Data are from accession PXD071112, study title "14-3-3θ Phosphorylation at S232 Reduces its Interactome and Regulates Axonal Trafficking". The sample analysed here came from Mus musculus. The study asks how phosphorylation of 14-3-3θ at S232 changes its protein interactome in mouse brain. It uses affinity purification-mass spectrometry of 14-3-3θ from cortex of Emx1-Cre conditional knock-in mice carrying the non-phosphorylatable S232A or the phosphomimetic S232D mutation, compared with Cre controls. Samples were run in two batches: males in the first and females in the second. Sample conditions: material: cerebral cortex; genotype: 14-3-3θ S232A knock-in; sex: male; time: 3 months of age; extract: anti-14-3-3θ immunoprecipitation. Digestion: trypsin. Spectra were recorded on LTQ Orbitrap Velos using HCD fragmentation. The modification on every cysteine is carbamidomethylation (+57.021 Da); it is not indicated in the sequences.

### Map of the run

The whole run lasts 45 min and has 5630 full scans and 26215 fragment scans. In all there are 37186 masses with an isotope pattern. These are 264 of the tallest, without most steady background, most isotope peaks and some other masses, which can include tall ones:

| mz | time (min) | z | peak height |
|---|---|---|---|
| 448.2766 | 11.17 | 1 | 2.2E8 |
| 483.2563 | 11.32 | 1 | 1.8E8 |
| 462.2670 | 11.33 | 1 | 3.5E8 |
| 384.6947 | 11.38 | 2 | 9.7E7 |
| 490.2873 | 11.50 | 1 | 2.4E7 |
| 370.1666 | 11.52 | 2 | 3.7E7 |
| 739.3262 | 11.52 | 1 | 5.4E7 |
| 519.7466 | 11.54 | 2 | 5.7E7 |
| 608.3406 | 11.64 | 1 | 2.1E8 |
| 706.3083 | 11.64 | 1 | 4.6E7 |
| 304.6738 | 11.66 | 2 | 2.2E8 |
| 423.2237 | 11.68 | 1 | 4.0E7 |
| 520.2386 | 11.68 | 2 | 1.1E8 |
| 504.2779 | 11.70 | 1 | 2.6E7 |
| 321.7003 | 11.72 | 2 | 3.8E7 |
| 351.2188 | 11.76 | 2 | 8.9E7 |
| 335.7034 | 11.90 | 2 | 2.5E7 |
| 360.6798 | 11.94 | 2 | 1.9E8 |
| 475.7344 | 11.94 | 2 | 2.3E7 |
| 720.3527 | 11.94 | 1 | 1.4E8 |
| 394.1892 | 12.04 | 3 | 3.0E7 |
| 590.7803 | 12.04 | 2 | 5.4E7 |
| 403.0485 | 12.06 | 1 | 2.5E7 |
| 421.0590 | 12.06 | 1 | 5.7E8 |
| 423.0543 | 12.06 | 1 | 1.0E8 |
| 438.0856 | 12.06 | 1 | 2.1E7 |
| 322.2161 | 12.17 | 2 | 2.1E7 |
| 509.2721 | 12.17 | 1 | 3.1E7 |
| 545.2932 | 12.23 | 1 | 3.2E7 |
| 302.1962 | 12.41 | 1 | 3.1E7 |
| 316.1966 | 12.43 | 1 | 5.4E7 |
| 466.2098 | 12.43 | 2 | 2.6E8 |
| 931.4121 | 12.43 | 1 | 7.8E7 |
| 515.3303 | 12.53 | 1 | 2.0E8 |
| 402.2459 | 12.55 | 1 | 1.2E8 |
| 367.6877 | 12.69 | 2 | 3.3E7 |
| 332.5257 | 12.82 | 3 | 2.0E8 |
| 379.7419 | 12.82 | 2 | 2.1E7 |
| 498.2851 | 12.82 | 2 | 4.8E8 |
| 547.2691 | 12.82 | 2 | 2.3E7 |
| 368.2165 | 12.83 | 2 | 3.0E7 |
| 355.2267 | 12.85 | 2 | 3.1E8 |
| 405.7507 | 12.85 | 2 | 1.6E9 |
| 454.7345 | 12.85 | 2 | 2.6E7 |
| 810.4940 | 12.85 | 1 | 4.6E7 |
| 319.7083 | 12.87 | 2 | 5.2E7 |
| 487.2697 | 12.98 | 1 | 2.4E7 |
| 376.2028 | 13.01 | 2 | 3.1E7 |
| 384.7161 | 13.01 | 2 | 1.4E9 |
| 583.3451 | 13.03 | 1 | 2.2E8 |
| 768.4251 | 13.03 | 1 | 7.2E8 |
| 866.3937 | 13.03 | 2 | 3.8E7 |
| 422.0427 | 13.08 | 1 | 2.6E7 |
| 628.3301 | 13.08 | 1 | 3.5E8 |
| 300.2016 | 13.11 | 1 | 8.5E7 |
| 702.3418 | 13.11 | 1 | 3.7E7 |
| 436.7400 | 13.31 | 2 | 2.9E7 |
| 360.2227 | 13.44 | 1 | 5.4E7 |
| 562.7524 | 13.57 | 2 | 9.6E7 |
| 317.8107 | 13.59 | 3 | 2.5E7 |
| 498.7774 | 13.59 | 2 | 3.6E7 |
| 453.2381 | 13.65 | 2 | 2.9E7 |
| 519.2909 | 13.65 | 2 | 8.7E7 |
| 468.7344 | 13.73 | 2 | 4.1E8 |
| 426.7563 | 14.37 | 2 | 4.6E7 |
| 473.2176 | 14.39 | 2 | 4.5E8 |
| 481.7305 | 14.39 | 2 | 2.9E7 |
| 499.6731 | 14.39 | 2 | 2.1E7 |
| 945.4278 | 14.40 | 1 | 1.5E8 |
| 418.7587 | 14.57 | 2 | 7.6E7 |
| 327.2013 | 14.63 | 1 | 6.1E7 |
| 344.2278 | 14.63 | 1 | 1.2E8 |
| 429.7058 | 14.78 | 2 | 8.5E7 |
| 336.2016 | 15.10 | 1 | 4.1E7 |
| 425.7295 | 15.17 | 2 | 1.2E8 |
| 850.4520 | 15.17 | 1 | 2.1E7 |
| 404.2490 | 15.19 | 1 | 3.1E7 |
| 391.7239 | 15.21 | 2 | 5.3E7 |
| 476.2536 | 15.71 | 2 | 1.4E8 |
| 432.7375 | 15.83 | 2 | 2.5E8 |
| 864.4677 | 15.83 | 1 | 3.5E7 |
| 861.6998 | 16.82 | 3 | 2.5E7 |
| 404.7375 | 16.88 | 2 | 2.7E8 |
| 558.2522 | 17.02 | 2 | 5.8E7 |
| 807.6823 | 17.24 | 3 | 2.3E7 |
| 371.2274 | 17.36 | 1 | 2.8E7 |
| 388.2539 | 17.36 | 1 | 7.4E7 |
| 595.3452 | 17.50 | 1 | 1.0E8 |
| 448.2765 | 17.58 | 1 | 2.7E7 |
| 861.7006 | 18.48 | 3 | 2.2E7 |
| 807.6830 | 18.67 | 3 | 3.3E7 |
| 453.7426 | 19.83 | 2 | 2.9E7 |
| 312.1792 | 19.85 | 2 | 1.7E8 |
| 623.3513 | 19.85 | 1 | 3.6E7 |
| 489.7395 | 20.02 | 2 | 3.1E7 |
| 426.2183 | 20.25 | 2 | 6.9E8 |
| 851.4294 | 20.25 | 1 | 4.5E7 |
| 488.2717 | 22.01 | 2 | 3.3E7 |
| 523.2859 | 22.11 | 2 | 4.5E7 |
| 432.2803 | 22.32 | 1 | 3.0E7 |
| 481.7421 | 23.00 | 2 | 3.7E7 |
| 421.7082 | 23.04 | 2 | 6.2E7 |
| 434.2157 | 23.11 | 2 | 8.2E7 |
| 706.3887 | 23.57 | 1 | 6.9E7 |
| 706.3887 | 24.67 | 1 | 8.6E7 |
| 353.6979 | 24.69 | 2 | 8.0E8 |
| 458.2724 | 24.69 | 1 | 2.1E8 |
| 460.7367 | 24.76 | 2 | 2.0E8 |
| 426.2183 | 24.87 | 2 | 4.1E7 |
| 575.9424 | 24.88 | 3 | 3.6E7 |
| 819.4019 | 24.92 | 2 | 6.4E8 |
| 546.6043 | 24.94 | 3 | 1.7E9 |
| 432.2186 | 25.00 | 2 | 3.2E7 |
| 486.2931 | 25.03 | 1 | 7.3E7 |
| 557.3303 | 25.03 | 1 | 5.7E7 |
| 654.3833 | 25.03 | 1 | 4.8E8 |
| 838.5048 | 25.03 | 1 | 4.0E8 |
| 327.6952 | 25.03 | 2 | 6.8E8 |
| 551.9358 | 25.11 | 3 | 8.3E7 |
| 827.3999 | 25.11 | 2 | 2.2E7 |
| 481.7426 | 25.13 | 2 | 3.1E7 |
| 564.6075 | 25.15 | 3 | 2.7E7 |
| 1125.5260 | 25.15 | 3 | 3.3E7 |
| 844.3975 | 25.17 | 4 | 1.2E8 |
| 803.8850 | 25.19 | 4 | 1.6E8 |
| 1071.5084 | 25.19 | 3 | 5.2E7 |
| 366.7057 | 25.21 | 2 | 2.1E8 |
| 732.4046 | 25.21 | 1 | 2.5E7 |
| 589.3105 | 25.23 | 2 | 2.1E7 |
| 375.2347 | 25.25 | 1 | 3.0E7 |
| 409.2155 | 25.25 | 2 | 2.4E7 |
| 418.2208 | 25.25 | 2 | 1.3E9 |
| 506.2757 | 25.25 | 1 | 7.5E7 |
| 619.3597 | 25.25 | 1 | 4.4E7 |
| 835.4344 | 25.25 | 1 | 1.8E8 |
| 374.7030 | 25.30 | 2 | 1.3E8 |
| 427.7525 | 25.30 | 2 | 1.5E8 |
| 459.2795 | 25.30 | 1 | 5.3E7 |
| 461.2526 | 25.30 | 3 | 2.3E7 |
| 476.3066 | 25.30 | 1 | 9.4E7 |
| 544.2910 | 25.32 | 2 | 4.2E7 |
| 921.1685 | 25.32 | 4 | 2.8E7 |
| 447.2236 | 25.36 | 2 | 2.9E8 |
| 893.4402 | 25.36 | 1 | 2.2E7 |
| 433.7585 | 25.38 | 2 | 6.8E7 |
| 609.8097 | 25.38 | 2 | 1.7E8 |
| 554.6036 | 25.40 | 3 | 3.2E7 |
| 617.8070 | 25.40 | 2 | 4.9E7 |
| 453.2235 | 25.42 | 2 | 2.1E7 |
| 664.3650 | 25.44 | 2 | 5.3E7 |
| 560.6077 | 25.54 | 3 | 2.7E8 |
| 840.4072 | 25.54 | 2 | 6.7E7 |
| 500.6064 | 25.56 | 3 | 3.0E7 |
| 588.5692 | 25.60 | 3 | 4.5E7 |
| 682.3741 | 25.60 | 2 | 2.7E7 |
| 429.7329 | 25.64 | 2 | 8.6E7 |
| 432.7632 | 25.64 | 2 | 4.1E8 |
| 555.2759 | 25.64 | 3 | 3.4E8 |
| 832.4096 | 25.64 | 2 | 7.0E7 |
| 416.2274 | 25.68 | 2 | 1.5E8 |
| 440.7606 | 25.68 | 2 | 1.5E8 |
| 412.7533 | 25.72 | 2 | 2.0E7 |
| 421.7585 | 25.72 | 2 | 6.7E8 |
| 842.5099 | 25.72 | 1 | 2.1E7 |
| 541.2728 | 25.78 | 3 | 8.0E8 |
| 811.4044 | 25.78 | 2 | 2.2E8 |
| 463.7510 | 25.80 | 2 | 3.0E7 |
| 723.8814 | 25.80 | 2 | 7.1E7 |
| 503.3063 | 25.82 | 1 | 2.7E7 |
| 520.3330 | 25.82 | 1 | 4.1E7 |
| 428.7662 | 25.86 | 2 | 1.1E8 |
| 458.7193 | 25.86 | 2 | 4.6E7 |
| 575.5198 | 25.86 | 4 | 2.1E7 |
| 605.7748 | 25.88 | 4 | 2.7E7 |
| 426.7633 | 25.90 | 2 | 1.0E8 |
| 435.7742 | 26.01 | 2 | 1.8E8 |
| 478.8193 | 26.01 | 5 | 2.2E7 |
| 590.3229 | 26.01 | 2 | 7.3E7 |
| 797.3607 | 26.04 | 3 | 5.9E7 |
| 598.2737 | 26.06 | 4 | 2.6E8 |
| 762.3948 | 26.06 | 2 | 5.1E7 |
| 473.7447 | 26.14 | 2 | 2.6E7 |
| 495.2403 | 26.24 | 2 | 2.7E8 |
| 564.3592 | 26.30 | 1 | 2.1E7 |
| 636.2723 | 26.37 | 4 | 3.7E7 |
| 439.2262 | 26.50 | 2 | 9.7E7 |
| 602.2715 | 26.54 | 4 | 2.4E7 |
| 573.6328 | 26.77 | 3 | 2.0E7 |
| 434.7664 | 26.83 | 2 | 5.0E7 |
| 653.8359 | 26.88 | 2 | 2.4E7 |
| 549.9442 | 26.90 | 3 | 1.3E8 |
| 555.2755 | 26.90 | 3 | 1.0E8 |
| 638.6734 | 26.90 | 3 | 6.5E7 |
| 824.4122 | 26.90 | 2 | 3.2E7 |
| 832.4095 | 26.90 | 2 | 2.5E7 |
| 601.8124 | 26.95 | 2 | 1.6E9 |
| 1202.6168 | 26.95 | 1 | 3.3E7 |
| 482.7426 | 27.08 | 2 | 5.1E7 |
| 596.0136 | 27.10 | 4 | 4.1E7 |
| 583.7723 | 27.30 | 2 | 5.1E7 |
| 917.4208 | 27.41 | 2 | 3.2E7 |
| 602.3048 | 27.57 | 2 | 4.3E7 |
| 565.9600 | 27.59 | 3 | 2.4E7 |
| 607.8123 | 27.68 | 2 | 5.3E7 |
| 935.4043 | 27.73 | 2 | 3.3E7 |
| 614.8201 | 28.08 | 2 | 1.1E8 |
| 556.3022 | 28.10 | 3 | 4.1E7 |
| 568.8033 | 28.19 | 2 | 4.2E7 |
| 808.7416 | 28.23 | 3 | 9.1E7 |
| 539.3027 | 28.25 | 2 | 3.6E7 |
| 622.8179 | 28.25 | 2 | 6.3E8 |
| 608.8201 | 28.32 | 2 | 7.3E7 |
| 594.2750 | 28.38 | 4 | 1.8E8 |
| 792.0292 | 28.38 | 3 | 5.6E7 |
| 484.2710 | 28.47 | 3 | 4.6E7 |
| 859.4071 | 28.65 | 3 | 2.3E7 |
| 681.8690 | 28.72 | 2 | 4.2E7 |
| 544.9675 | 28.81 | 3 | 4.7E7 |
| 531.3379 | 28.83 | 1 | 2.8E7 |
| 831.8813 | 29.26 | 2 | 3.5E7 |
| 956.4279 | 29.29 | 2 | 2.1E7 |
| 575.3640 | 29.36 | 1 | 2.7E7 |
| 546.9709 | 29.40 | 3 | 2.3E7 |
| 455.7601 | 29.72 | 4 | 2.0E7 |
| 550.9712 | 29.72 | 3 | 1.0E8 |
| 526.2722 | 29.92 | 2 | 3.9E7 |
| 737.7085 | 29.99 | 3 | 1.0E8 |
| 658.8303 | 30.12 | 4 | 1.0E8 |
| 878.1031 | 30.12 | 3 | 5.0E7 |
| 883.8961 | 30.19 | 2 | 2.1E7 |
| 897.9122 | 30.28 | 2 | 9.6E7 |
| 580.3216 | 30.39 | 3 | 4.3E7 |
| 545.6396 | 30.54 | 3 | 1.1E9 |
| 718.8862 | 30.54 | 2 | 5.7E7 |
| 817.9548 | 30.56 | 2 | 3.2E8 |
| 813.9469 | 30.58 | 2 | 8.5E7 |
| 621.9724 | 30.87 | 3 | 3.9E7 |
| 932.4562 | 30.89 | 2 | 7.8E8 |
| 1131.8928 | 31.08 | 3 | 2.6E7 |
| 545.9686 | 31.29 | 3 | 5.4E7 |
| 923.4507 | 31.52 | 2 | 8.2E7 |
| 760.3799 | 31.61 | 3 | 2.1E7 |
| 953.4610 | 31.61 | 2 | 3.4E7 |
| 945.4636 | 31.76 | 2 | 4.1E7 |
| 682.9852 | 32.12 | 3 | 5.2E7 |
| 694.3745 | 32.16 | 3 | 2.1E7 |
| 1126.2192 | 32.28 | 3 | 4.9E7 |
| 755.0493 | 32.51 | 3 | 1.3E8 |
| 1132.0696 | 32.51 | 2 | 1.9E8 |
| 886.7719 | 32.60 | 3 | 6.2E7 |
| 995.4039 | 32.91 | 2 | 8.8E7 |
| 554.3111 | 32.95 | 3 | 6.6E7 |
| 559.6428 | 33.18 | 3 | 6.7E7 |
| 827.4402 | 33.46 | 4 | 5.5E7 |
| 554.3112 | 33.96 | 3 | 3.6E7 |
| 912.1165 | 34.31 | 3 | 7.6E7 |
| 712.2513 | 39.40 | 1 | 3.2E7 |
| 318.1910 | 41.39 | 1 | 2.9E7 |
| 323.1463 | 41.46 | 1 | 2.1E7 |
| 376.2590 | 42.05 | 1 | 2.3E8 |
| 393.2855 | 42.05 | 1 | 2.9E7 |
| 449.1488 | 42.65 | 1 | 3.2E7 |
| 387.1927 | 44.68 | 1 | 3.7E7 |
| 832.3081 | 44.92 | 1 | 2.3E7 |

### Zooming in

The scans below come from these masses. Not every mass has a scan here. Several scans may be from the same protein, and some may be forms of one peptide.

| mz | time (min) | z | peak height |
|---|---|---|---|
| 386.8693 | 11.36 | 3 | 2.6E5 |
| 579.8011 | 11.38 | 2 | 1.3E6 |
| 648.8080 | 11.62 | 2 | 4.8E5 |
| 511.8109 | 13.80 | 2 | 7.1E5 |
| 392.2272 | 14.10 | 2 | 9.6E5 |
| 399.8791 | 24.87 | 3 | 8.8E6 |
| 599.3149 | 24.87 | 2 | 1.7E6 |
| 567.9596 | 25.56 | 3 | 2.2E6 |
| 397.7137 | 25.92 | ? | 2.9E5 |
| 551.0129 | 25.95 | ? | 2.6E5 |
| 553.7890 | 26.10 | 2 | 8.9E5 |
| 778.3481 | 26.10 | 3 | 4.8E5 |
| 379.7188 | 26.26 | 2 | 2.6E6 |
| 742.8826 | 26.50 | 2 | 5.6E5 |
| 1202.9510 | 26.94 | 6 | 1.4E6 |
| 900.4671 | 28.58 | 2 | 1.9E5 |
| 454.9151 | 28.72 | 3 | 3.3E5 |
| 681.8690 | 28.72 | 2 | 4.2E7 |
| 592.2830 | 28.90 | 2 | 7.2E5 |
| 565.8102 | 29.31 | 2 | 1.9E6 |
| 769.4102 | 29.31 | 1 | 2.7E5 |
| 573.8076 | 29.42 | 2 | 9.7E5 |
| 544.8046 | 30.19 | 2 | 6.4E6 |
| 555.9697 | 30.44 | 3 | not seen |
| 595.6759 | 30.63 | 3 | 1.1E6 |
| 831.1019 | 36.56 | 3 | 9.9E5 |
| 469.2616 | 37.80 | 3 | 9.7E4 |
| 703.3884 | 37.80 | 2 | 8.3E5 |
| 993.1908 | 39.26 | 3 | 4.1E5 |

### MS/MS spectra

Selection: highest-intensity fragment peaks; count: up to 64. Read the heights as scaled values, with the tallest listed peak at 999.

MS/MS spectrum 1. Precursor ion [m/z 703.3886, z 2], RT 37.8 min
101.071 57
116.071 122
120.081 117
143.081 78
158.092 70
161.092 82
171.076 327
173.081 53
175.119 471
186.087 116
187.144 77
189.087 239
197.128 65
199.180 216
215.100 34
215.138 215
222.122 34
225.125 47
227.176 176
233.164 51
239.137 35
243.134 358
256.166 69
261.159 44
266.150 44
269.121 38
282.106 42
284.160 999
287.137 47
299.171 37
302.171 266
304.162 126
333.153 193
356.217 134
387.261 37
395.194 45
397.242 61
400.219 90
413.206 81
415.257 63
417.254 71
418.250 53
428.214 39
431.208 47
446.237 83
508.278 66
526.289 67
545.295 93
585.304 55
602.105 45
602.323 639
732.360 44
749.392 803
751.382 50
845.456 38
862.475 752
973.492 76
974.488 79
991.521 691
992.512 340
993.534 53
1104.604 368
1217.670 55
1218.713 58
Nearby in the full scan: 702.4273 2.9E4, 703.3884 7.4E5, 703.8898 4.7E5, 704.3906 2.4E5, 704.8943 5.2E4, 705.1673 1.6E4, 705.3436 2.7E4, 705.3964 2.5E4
Assignments: 175.119 = y1 | 304.162 = y2 | 545.295 = y4 | 602.323 = y5 | 749.392 = y6 | 862.475 = y7 | 991.521 = y8 | 1104.604 = y9 | 1217.670 = y10 | 189.087 = b2 | 302.171 = b3 | 415.257 = b4 | 158.092 = y1-NH3 | 287.137 = y2-NH3 | 400.219 = y3-NH3 | 585.304 = y5-NH3 | 732.360 = y6-NH3 | 845.456 = y7-NH3 | 974.488 = y8-NH3 | 171.076 = b2-H2O | 284.160 = b3-H2O | 397.242 = b4-H2O | 526.289 = b5-H2O | 161.092 = a2 | 387.261 = a4 | 186.087 = internal GQ | 187.144 = internal TL-CO | 197.128 = internal TL-H2O | 199.180 = internal LL-CO | 215.138 = internal TL | 225.125 = internal LE-H2O | 227.176 = internal LL | 233.164 = internal LF-CO | 243.134 = internal LE | 261.159 = internal LF | 299.171 = internal GQI | 333.153 = internal FGQ | 356.217 = internal LLE | 428.214 = internal GQIE | 446.237 = internal LFGQ | 101.071 = imm. Q | 120.081 = imm. F
Leading candidate: STLLELFGQIER, probability 0.99
Protein: WD repeat-containing protein 37 (Wdr37, Q8CBE3)

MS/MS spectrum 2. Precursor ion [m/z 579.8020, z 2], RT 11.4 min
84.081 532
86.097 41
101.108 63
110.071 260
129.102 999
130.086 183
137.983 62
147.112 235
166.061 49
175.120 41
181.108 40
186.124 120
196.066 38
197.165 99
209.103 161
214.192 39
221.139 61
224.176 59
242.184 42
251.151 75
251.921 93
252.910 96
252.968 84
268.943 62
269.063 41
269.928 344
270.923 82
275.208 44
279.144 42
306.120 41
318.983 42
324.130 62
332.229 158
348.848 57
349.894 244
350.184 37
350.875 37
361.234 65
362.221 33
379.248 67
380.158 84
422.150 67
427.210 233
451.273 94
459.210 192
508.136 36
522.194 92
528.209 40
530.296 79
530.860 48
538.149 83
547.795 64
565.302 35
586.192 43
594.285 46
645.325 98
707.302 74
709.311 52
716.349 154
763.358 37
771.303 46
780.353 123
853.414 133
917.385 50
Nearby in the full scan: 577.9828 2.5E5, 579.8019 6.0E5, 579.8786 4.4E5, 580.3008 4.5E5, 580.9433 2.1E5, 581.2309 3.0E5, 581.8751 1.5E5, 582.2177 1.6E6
Assignments: 147.112 = y1 | 275.208 = y2 | 332.229 = y3 | 594.285 = y5 | 709.311 = y6 | 780.353 = y7 | 459.210 = y8²⁺ | 242.184 = b2 | 379.248 = b3 | 565.302 = b5 | 129.102 = y1-H2O | 130.086 = y1-NH3 | 530.296 = y5-CH4SO | 853.414 = y8-CH4SO | 427.210 = y8-CH4SO²⁺ | 224.176 = b2-H2O | 361.234 = b3-H2O | 362.221 = b3-NH3 | 101.108 = a1 | 214.192 = a2 | 547.795 = precursor-CH4SO²⁺ | 324.130 = internal HAD | 84.081 = imm. K-NH3 | 86.097 = imm. L/I | 110.071 = imm. H
Leading candidate: KIHADM(ox)DGKK, probability 0.99
Protein: PH and SEC7 domain-containing protein 3 (Psd3, Q2PFD7)

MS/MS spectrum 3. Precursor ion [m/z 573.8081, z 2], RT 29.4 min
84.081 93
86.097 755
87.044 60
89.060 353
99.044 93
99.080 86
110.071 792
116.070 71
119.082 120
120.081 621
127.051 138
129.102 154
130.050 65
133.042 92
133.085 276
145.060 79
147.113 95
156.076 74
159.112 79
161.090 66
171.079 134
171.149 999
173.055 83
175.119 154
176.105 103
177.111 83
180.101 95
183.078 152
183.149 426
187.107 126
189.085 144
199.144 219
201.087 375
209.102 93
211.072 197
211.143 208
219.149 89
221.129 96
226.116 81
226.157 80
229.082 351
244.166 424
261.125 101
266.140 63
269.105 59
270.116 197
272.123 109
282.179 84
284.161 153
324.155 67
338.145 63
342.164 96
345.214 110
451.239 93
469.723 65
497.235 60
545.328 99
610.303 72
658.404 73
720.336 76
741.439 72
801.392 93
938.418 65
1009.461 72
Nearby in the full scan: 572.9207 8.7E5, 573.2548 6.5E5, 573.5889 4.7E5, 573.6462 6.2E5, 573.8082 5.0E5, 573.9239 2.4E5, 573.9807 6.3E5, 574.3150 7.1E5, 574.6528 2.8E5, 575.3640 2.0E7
Assignments: 147.113 = y1 | 244.166 = y2 | 345.214 = y3 | 545.328 = y5 | 658.404 = y6 | 229.082 = b2 | 342.164 = b3 | 129.102 = y1-H2O | 226.157 = y2-H2O | 211.072 = b2-H2O | 324.155 = b3-H2O | 130.050 = a1 | 201.087 = a2 | 84.081 = imm. K-NH3 | 86.097 = imm. L/I
Leading candidate: (ac)-DALM(ox)ISLTPK, probability 0.55
Protein: Ig gamma-3 chain C region (P03987), if the peptide is right

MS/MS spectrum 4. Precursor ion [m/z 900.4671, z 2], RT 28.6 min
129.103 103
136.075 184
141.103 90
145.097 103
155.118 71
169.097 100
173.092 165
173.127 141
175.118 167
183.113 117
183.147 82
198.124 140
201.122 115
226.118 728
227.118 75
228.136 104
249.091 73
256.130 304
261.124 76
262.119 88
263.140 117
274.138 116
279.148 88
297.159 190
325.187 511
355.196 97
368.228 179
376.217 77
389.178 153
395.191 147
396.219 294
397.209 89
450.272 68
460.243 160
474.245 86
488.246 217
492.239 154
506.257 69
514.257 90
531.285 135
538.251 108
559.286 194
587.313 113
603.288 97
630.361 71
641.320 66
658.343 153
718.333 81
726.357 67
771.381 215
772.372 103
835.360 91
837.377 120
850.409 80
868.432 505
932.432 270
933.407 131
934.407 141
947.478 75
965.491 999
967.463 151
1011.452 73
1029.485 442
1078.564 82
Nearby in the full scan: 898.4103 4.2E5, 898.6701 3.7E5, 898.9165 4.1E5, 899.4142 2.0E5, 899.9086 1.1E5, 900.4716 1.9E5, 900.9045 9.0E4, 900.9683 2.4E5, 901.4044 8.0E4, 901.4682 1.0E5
Assignments: 395.191 = y3 | 538.251 = y4 | 932.432 = y8 | 1029.485 = y9 | 169.097 = b2 | 297.159 = b3 | 396.219 = b4 | 559.286 = b5 | 658.343 = b6 | 771.381 = y7-CH4SO | 868.432 = y8-CH4SO | 965.491 = y9-CH4SO | 1078.564 = y10-CH4SO | 279.148 = b3-H2O | 641.320 = b6-NH3 | 141.103 = a2 | 368.228 = a4 | 531.285 = a5 | 630.361 = a6 | 325.187 = internal PQV | 376.217 = internal YVL | 488.246 = internal PQVY | 492.239 = internal PPPAE | 587.313 = internal PQVYV | 136.075 = imm. Y
Leading candidate: APQVYVLPPPAEE(me)M(ox)TK, probability 0.85
Protein: Igh protein (Igh, Q58E56)

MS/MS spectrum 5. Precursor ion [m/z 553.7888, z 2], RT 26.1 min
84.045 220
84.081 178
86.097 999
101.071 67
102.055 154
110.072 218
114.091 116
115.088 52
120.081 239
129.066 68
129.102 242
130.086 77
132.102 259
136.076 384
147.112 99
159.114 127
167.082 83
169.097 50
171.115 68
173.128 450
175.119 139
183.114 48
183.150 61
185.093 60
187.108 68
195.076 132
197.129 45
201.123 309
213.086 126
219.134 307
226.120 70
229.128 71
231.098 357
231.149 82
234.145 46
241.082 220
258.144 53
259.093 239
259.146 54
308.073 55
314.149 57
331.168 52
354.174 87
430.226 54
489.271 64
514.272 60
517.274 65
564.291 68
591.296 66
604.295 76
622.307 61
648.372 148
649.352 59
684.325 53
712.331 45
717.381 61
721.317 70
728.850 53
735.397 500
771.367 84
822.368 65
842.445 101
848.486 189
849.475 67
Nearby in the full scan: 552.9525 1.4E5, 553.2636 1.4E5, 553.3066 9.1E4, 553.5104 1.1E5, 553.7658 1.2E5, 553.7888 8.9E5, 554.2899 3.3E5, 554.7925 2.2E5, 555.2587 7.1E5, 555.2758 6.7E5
Assignments: 132.102 = y1 | 219.134 = y2 | 648.372 = y6 | 735.397 = y7 | 848.486 = y8 | 489.271 = y9²⁺ | 259.093 = b2 | 114.091 = y1-H2O | 201.123 = y2-H2O | 241.082 = b2-H2O | 684.325 = b6-H2O | 771.367 = b7-H2O | 102.055 = a1 | 231.098 = a2 | 159.114 = internal SV-CO | 169.097 = internal SV-H2O | 187.108 = internal SV | 84.045 = imm. E-H2O | 86.097 = imm. L/I
Leading candidate: EELSSRSVSL, probability 0.99

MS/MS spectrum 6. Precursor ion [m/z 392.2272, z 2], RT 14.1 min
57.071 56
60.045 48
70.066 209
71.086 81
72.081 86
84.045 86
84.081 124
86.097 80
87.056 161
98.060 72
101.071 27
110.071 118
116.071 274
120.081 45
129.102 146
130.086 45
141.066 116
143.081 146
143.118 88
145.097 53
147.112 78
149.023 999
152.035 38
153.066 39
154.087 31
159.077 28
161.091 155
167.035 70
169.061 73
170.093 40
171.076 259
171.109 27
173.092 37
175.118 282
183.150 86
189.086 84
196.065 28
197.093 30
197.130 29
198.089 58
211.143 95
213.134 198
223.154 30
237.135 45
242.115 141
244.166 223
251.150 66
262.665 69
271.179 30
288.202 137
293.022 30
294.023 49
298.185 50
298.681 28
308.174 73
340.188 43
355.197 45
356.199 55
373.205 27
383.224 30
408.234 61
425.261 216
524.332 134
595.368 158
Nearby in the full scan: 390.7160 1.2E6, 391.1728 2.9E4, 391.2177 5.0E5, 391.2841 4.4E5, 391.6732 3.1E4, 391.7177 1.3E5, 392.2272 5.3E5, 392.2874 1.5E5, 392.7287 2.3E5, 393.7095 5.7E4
Assignments: 175.118 = y1 | 524.332 = y4 | 262.665 = y4²⁺ | 595.368 = y5 | 298.185 = y5²⁺ | 189.086 = b2 | 373.205 = b4 | 171.076 = b2-H2O | 242.115 = b3-H2O | 355.197 = b4-H2O | 161.091 = a2 | 383.224 = precursor-H2O²⁺ | 60.045 = imm. S | 72.081 = imm. V | 86.097 = imm. L/I | 110.071 = imm. H
Leading candidate: TSALVHR, probability 0.85
Protein: E3 ubiquitin-protein ligase HECW2 (Hecw2, Q6I6G8)

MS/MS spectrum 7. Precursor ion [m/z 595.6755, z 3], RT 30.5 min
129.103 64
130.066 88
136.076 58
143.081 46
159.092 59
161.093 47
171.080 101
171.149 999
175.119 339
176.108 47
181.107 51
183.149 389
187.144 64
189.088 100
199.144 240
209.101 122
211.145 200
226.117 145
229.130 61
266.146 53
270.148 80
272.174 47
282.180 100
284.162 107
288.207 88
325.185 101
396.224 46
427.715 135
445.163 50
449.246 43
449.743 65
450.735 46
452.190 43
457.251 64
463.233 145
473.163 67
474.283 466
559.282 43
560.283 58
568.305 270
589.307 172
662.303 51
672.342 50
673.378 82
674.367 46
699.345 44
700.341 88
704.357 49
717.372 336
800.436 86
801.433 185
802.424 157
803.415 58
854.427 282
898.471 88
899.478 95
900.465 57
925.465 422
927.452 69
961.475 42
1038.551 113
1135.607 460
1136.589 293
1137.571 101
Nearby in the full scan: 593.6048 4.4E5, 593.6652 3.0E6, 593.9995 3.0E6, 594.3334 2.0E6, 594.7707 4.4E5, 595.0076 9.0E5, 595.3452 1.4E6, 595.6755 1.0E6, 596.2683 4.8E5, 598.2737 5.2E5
Assignments: nothing assigned
Leading candidate: no confident match

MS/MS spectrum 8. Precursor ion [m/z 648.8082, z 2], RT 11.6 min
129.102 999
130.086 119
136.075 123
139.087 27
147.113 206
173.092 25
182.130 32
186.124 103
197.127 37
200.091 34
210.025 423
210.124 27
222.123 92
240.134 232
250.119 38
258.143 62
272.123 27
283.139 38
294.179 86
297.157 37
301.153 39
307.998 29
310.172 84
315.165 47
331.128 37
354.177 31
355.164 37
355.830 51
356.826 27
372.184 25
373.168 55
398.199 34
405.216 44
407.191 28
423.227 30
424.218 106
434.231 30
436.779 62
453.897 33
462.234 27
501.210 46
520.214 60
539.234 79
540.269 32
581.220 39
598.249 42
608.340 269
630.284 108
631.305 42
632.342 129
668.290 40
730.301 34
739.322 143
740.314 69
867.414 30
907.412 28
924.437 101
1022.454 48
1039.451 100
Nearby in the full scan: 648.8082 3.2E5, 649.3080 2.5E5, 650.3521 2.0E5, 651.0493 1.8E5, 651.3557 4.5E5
Assignments: nothing assigned
Leading candidate: not identified

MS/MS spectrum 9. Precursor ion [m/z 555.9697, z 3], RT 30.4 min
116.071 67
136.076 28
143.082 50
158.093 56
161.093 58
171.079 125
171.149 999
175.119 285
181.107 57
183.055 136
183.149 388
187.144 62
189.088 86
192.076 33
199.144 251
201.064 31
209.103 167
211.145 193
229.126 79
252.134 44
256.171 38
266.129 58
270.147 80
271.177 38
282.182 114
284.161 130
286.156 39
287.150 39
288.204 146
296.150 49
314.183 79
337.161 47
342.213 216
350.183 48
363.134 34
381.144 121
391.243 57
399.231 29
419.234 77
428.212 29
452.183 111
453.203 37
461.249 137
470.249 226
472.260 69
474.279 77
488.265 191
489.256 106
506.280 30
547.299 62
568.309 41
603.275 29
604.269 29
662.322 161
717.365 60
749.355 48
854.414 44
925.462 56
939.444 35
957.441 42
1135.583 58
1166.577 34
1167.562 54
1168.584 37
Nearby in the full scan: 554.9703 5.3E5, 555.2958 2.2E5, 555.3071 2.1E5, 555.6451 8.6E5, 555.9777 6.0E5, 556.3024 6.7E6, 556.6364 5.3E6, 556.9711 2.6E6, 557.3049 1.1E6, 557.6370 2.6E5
Assignments: nothing assigned
Leading candidate: unknown

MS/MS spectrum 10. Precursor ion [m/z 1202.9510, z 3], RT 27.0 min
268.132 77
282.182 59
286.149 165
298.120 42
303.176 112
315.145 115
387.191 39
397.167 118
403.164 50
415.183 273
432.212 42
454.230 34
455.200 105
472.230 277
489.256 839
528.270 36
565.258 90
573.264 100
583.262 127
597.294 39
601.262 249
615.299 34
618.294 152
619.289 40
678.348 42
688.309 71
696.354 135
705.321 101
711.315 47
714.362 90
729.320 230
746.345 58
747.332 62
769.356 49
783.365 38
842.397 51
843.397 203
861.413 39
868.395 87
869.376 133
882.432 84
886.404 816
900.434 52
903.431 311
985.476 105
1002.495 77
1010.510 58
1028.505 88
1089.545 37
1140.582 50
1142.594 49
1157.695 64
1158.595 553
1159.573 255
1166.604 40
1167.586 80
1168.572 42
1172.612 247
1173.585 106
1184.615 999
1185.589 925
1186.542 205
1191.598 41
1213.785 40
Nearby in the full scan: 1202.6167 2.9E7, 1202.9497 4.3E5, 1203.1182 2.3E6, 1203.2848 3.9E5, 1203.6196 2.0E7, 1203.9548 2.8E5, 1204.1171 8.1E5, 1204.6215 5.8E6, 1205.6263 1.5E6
Assignments: 303.176 = y2 | 597.294 = y11²⁺ | 387.191 = b7²⁺ | 1158.595 = b21²⁺ | 286.149 = y2-NH3
Leading candidate: IERAGMDASSRQVIISSNLTWPNGLAIDYGSQR as its M+1 isotope, probability 0.40
Protein: Low-density lipoprotein receptor-related protein 4 (Lrp4, Q8VI56), if the peptide is right

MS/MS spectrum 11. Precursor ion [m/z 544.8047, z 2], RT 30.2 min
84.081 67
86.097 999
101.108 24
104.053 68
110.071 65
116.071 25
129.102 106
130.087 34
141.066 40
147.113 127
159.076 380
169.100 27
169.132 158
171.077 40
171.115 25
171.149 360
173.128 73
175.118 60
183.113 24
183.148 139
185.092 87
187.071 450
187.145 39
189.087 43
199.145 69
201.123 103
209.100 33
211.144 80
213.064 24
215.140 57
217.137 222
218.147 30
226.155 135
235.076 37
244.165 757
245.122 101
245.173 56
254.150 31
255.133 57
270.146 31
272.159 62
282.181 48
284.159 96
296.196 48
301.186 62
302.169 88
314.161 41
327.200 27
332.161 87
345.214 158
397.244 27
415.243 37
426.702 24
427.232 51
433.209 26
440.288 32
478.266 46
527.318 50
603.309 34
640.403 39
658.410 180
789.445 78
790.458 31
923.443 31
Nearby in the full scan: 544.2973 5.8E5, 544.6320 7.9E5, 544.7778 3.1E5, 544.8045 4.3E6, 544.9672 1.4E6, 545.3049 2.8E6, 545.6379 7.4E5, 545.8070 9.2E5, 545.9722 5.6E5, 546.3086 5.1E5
Assignments: 147.113 = y1 | 244.165 = y2 | 345.214 = y3 | 658.410 = y6 | 789.445 = y7 | 187.071 = b2 | 129.102 = y1-H2O | 130.087 = y1-NH3 | 226.155 = y2-H2O | 327.200 = y3-H2O | 440.288 = y4-H2O | 527.318 = y5-H2O | 640.403 = y6-H2O | 159.076 = a2 | 272.159 = a3 | 173.128 = internal IS-CO | 183.113 = internal IS-H2O | 187.145 = internal LT-CO | 201.123 = internal IS | 215.140 = internal LT | 284.159 = internal SLT-H2O | 302.169 = internal SLT | 332.161 = internal MIS | 84.081 = imm. K-NH3 | 86.097 = imm. L/I | 101.108 = imm. K | 104.053 = imm. M
Leading candidate: DALMISLTPK, probability 0.99
Protein: Ig gamma-3 chain C region (P03987)

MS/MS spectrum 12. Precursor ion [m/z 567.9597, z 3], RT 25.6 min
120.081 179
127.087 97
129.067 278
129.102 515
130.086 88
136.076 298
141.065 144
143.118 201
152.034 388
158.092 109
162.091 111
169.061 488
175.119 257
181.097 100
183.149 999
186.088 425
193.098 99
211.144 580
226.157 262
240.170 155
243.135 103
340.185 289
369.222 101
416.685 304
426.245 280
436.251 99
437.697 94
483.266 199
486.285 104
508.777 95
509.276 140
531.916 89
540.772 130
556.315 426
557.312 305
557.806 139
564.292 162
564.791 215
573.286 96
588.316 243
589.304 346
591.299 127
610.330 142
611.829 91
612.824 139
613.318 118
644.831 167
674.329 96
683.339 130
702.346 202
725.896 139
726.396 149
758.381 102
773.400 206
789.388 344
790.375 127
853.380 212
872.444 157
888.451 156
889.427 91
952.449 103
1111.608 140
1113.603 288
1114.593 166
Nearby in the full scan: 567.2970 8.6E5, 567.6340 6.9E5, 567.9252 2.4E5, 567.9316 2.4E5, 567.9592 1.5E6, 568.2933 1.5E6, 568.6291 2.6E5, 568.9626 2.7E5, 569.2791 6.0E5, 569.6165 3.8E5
Assignments: 175.119 = y1 | 369.222 = y3 | 426.245 = y4 | 853.380 = y7 | 952.449 = y8 | 540.772 = y9²⁺ | 589.304 = y10²⁺ | 186.088 = b2 | 1113.603 = b10 | 557.312 = b10²⁺ | 644.831 = y11-H2O²⁺ | 169.061 = b2-NH3 | 158.092 = a2 | 340.185 = internal PLE | 136.076 = imm. Y
Leading candidate: GQPLEPKVYTM(diox)GPPR, probability 0.85

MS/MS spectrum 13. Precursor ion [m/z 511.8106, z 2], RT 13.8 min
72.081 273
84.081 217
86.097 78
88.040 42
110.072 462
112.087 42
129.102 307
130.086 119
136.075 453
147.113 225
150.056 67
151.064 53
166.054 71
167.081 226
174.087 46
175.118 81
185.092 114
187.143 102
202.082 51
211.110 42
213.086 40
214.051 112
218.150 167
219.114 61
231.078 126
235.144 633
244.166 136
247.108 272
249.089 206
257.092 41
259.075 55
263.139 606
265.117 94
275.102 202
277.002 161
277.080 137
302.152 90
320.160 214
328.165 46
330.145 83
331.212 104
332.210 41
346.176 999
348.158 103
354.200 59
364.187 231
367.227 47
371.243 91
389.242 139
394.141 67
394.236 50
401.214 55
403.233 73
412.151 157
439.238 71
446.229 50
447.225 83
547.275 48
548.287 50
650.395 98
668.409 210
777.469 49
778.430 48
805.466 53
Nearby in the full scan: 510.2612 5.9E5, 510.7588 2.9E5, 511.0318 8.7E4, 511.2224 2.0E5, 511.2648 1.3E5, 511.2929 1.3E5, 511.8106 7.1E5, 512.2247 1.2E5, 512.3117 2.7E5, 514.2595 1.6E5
Assignments: 147.113 = y1 | 218.150 = y2 | 371.243 = b3 | 668.409 = b6 | 805.466 = b7 | 403.233 = b7²⁺ | 129.102 = y1-H2O | 130.086 = y1-NH3 | 650.395 = b6-H2O | 394.236 = b7-H2O²⁺ | 187.143 = a2 | 777.469 = a7 | 84.081 = imm. K-NH3 | 86.097 = imm. L/I | 110.072 = imm. H | 112.087 = imm. R-NH3
Leading candidate: TLRPLSHAK, probability 0.55
Protein: SH2 domain-containing protein 5 (Sh2d5, Q8JZW5), if the peptide is right

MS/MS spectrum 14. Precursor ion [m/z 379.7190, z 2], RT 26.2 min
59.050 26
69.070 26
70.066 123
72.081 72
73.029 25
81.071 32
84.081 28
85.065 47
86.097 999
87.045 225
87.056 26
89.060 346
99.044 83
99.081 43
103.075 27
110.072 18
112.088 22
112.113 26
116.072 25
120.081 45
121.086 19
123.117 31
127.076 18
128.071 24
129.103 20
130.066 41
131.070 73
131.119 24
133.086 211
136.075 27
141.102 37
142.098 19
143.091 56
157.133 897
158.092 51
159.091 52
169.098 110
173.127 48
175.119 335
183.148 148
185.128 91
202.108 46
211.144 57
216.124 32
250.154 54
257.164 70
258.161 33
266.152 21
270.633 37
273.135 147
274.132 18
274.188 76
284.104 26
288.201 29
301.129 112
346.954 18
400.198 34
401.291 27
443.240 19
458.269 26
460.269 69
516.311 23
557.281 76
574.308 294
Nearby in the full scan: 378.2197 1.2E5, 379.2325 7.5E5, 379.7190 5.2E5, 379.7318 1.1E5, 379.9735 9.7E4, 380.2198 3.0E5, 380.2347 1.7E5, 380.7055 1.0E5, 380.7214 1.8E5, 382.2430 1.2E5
Assignments: 175.119 = y1 | 460.269 = y3 | 574.308 = y5 | 185.128 = b2 | 158.092 = y1-NH3 | 443.240 = y3-NH3 | 557.281 = y5-NH3 | 157.133 = a2 | 400.198 = internal GGVW | 72.081 = imm. V | 86.097 = imm. L/I | 112.088 = imm. R-NH3 | 159.091 = imm. W
Leading candidate: LAGGVWR, probability 0.35
Protein: Coiled-coil domain-containing protein 8 homolog (Ccdc8, D3YZV8), if the peptide is right

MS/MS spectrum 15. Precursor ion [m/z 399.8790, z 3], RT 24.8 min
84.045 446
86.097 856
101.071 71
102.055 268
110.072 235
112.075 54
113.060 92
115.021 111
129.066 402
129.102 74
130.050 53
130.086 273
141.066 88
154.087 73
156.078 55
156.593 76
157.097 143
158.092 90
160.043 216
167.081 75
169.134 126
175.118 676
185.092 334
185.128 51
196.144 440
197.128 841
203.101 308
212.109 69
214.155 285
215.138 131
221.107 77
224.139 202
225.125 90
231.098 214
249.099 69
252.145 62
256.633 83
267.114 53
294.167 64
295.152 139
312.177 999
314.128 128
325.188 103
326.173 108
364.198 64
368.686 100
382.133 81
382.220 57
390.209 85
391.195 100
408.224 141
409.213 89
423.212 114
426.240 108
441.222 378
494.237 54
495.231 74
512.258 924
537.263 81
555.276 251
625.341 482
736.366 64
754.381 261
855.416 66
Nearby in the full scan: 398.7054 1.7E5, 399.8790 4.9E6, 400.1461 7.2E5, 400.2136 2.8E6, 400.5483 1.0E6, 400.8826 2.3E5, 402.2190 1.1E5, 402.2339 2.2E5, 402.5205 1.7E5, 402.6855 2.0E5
Assignments: 175.118 = y1 | 312.177 = y2 | 156.593 = y2²⁺ | 441.222 = y3 | 512.258 = y4 | 256.633 = y4²⁺ | 625.341 = y5 | 754.381 = y6 | 855.416 = y7 | 158.092 = y1-NH3 | 294.167 = y2-H2O | 295.152 = y2-NH3 | 423.212 = y3-H2O | 212.109 = y3-H2O²⁺ | 494.237 = y4-H2O | 495.231 = y4-NH3 | 736.366 = y6-H2O | 368.686 = y6-H2O²⁺ | 224.139 = b2-H2O | 225.125 = b2-NH3 | 325.188 = b3-H2O | 326.173 = b3-NH3 | 426.240 = b4-H2O | 555.276 = b5-H2O | 101.071 = a1 | 214.155 = a2 | 185.092 = internal TT-H2O | 185.128 = internal LA | 197.128 = internal IT-H2O | 203.101 = internal TT | 215.138 = internal IT | 231.098 = internal TE | 84.045 = imm. E-H2O | 86.097 = imm. L/I | 102.055 = imm. E | 110.072 = imm. H
Leading candidate: QITTELAEHR, probability 0.99
Protein: PH and SEC7 domain-containing protein 3 (Psd3, Q2PFD7)

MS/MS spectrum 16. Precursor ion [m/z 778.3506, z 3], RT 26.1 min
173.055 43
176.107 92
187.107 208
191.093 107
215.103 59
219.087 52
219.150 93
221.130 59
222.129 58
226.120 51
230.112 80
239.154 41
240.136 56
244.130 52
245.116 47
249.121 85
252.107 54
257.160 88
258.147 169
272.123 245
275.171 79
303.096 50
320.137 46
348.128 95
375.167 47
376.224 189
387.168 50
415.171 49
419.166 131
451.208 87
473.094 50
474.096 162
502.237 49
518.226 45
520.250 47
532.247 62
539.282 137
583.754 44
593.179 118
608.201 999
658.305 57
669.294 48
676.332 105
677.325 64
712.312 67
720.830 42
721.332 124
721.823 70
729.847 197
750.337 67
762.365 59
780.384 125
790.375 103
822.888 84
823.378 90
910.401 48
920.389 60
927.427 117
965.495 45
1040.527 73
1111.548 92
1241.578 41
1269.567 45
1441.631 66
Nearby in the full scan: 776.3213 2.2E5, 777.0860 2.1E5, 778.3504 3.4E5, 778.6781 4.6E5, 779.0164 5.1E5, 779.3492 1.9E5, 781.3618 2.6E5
Assignments: 275.171 = y2 | 376.224 = y3 | 539.282 = y4 | 676.332 = y5 | 790.375 = y6 | 927.427 = y7 | 1040.527 = y8 | 1111.548 = y9 | 215.103 = b2 | 257.160 = y2-H2O | 258.147 = y2-NH3 | 910.401 = y7-NH3 | 187.107 = a2 | 415.171 = internal NHY
Leading candidate: DVFTCSVM(ox)HEALHNHYTQK, probability 0.95

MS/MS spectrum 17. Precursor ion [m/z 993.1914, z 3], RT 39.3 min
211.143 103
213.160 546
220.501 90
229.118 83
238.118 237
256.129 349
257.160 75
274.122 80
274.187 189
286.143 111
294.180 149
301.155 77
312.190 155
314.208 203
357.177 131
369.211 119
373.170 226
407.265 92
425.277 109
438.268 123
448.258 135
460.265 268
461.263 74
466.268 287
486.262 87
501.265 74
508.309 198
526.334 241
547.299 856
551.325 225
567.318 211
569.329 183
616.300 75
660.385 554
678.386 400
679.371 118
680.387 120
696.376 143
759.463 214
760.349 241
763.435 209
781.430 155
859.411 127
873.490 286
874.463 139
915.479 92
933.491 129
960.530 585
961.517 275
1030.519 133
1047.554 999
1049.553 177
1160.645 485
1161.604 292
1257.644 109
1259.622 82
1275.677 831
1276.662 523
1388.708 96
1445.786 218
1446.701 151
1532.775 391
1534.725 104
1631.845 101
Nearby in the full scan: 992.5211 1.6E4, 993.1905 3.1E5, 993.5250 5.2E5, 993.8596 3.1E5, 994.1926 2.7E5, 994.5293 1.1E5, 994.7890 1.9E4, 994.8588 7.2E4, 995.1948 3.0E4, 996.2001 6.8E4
Assignments: nothing assigned
Leading candidate: not identified

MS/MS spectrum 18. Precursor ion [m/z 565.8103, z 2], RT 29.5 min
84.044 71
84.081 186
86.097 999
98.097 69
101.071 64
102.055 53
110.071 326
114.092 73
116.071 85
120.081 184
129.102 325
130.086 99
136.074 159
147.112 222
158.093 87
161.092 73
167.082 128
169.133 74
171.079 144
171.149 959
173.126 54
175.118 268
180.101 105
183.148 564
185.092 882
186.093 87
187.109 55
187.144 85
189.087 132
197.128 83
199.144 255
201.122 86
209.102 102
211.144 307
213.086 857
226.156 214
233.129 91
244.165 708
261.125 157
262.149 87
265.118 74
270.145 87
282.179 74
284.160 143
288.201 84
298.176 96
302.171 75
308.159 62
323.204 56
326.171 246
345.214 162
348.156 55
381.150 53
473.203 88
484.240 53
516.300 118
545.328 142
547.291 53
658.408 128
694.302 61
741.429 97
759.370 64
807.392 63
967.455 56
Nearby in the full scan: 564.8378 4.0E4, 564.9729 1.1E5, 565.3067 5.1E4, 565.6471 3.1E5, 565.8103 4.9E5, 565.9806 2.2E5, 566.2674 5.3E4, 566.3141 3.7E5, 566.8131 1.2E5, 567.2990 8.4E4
Against scan 11, this peptide measures about 42.01 Da heavier. The peaks in common include that scan's y1, y2, y3 and y6.
Assignments: 147.112 = y1 | 244.165 = y2 | 345.214 = y3 | 545.328 = y5 | 658.408 = y6 | 213.086 = b2 | 326.171 = b3 | 473.203 = b4 | 129.102 = y1-H2O | 130.086 = y1-NH3 | 226.156 = y2-H2O | 308.159 = b3-H2O | 185.092 = a2 | 298.176 = a3 | 284.160 = internal SLT-H2O | 302.171 = internal SLT | 348.156 = internal M(ox)IS | 84.081 = imm. K-NH3 | 86.097 = imm. L/I
Leading candidate: (+26)-DALM(ox)ISLTPK, probability 0.85
Protein: Ig gamma-3 chain C region (P03987)

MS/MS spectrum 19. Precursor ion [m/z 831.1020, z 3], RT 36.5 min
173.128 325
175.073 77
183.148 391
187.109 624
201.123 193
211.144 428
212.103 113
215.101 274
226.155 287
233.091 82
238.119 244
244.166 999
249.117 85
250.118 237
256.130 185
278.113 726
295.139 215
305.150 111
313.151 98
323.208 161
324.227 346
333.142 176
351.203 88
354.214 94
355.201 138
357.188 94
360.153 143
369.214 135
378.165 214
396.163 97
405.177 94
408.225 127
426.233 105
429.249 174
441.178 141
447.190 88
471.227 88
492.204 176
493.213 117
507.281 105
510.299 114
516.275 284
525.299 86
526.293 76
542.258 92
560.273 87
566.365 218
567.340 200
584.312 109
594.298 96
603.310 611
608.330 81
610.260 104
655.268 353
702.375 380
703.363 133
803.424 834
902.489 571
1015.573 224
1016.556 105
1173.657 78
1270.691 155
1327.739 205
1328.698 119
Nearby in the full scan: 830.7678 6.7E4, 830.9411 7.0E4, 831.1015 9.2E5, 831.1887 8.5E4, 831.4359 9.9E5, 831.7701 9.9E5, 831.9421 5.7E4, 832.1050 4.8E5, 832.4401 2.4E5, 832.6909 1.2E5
Assignments: 369.214 = y6²⁺ | 526.293 = y10²⁺ | 1327.739 = y12 | 803.424 = y14²⁺ | 201.123 = b2 | 173.128 = a2
Leading candidate: TVEINLTNDYYLSGGLSEKVFK as its M+1 isotope, probability 0.25; alternatively APSPREPGEPPLFSRPSTPKTSR, probability 0.15
Different peptides fit this precursor.
Protein: Receptor-type tyrosine-protein phosphatase zeta (Ptprz1, B9EKR1), if the peptide is right

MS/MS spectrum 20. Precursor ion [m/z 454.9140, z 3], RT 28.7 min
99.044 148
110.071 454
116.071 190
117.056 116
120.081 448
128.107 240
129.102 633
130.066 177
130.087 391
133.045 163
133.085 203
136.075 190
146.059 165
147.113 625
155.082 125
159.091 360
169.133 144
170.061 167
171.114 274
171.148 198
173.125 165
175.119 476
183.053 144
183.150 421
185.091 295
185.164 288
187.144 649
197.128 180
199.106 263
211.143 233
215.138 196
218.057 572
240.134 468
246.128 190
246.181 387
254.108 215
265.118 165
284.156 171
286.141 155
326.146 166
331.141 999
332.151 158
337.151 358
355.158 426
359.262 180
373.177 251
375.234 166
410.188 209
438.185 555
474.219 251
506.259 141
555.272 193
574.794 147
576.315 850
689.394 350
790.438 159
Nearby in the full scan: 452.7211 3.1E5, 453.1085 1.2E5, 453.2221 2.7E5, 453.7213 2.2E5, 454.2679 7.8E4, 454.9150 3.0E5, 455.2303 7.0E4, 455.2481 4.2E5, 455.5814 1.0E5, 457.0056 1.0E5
Assignments: 147.113 = y1 | 246.181 = y2 | 359.262 = y3 | 576.315 = y5 | 689.394 = y6 | 790.438 = y7 | 199.106 = b2 | 286.141 = b3 | 373.177 = b4 | 474.219 = b5 | 129.102 = y1-H2O | 130.087 = y1-NH3 | 355.158 = b4-H2O | 555.272 = b6-H2O | 171.114 = a2 | 331.141 = internal LGC
Leading candidate: TPSSTVTLGCLVK, probability 0.99

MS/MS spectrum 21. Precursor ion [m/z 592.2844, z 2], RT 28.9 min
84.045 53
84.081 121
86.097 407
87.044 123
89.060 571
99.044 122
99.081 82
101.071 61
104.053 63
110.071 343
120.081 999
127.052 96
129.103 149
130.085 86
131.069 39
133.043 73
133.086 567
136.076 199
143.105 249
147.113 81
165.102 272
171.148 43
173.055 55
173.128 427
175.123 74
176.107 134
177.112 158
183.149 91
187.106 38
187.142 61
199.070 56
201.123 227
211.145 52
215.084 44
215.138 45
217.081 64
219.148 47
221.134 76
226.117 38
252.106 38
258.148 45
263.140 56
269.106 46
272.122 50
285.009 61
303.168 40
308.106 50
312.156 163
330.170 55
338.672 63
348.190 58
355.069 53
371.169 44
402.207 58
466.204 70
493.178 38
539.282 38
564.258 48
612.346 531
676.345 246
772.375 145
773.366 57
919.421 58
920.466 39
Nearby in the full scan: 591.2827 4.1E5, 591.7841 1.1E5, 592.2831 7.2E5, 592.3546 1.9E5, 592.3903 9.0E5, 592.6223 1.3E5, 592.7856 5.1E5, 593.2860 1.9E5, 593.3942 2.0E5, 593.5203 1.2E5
Assignments: nothing assigned
Leading candidate: no peptide assigned

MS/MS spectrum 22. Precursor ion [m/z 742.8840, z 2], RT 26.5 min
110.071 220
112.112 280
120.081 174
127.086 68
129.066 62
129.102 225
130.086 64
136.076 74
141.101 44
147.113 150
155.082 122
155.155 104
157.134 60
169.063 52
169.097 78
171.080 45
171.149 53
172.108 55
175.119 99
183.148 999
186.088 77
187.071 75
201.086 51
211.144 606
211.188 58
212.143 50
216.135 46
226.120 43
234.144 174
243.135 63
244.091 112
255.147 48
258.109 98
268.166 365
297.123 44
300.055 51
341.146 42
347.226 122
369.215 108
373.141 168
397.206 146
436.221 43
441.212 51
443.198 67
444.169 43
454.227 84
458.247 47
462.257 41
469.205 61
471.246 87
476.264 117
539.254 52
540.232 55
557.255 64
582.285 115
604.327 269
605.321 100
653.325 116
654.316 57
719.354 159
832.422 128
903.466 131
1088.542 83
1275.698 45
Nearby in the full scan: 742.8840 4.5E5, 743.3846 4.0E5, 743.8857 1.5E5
Assignments: 147.113 = y1 | 234.144 = y2 | 347.226 = y3 | 476.264 = y4 | 604.327 = y6 | 719.354 = y7 | 903.466 = y9 | 1088.542 = y11 | 211.144 = b2 | 268.166 = b3 | 397.206 = b4 | 454.227 = b5 | 582.285 = b6 | 653.325 = b7 | 129.102 = y1-H2O | 130.086 = y1-NH3 | 216.135 = y2-H2O | 436.221 = b5-H2O | 112.112 = a1 | 183.148 = a2 | 129.066 = internal AG | 186.088 = internal GQ | 187.071 = internal GE | 201.086 = internal AE | 244.091 = internal GEG | 258.109 = internal AGE
Leading candidate: (+26)-LAGEGQAIDGAELSK, probability 0.90
Protein: WD repeat-containing protein 37 (Wdr37, Q8CBE3)

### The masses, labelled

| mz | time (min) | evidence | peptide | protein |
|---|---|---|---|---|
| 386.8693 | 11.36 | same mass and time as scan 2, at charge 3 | KIHADM(ox)DGKK | Psd3 |
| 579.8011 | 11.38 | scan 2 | KIHADM(ox)DGKK | Psd3 |
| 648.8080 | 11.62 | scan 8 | unknown | - |
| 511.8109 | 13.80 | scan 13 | TLRPLSHAK (uncertain) | Sh2d5, if the peptide is right |
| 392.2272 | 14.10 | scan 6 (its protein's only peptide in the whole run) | TSALVHR | Hecw2 (rests on one peptide) |
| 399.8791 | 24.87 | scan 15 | QITTELAEHR | Psd3 |
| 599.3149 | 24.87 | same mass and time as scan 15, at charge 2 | QITTELAEHR | Psd3 |
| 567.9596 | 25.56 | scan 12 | GQPLEPKVYTM(diox)GPPR | - |
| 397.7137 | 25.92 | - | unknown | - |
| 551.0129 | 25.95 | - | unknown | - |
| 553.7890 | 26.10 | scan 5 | EELSSRSVSL | - |
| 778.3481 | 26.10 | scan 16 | DVFTCSVM(ox)HEALHNHYTQK | - |
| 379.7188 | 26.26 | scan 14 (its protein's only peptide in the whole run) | LAGGVWR (only a guess) | Ccdc8, if the peptide is right (rests on one peptide) |
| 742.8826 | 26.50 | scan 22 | (+26)-LAGEGQAIDGAELSK | Wdr37 |
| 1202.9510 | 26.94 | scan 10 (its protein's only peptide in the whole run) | IERAGMDASSRQVIISSNLTWPNGLAIDYGSQR as its M+1 isotope (only a guess) | Lrp4, if the peptide is right (rests on one peptide) |
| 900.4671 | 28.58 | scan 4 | APQVYVLPPPAEE(me)M(ox)TK | Igh |
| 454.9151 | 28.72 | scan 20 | TPSSTVTLGCLVK | - |
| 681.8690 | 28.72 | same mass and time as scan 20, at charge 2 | TPSSTVTLGCLVK | - |
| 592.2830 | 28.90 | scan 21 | unknown | - |
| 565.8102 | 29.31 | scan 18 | (+26)-DALM(ox)ISLTPK | Ig gamma-3 chain C region (P03987) |
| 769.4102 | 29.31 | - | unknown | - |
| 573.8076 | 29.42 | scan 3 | (ac)-DALM(ox)ISLTPK (uncertain) | Ig gamma-3 chain C region (P03987), if the peptide is right |
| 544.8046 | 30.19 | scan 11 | DALMISLTPK | Ig gamma-3 chain C region (P03987) |
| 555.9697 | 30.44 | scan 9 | unknown | - |
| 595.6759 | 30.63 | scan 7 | unknown | - |
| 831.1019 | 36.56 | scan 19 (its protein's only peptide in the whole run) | TVEINLTNDYYLSGGLSEKVFK as its M+1 isotope (only a guess) | Ptprz1, if the peptide is right (rests on one peptide) |
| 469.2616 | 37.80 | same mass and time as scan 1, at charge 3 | STLLELFGQIER | Wdr37 |
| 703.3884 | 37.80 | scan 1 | STLLELFGQIER | Wdr37 |
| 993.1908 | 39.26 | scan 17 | unknown | - |

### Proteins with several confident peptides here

- Scans 1 and 22: 2 peptides of WD repeat-containing protein 37 (Wdr37, Q8CBE3). These scans cover residues 56-67 and 90-104 of its 496 residues.
- Scans 2 and 15: 2 peptides of PH and SEC7 domain-containing protein 3 (Psd3, Q2PFD7). These scans cover residues 784-793 and 931-940 of its 1037 residues.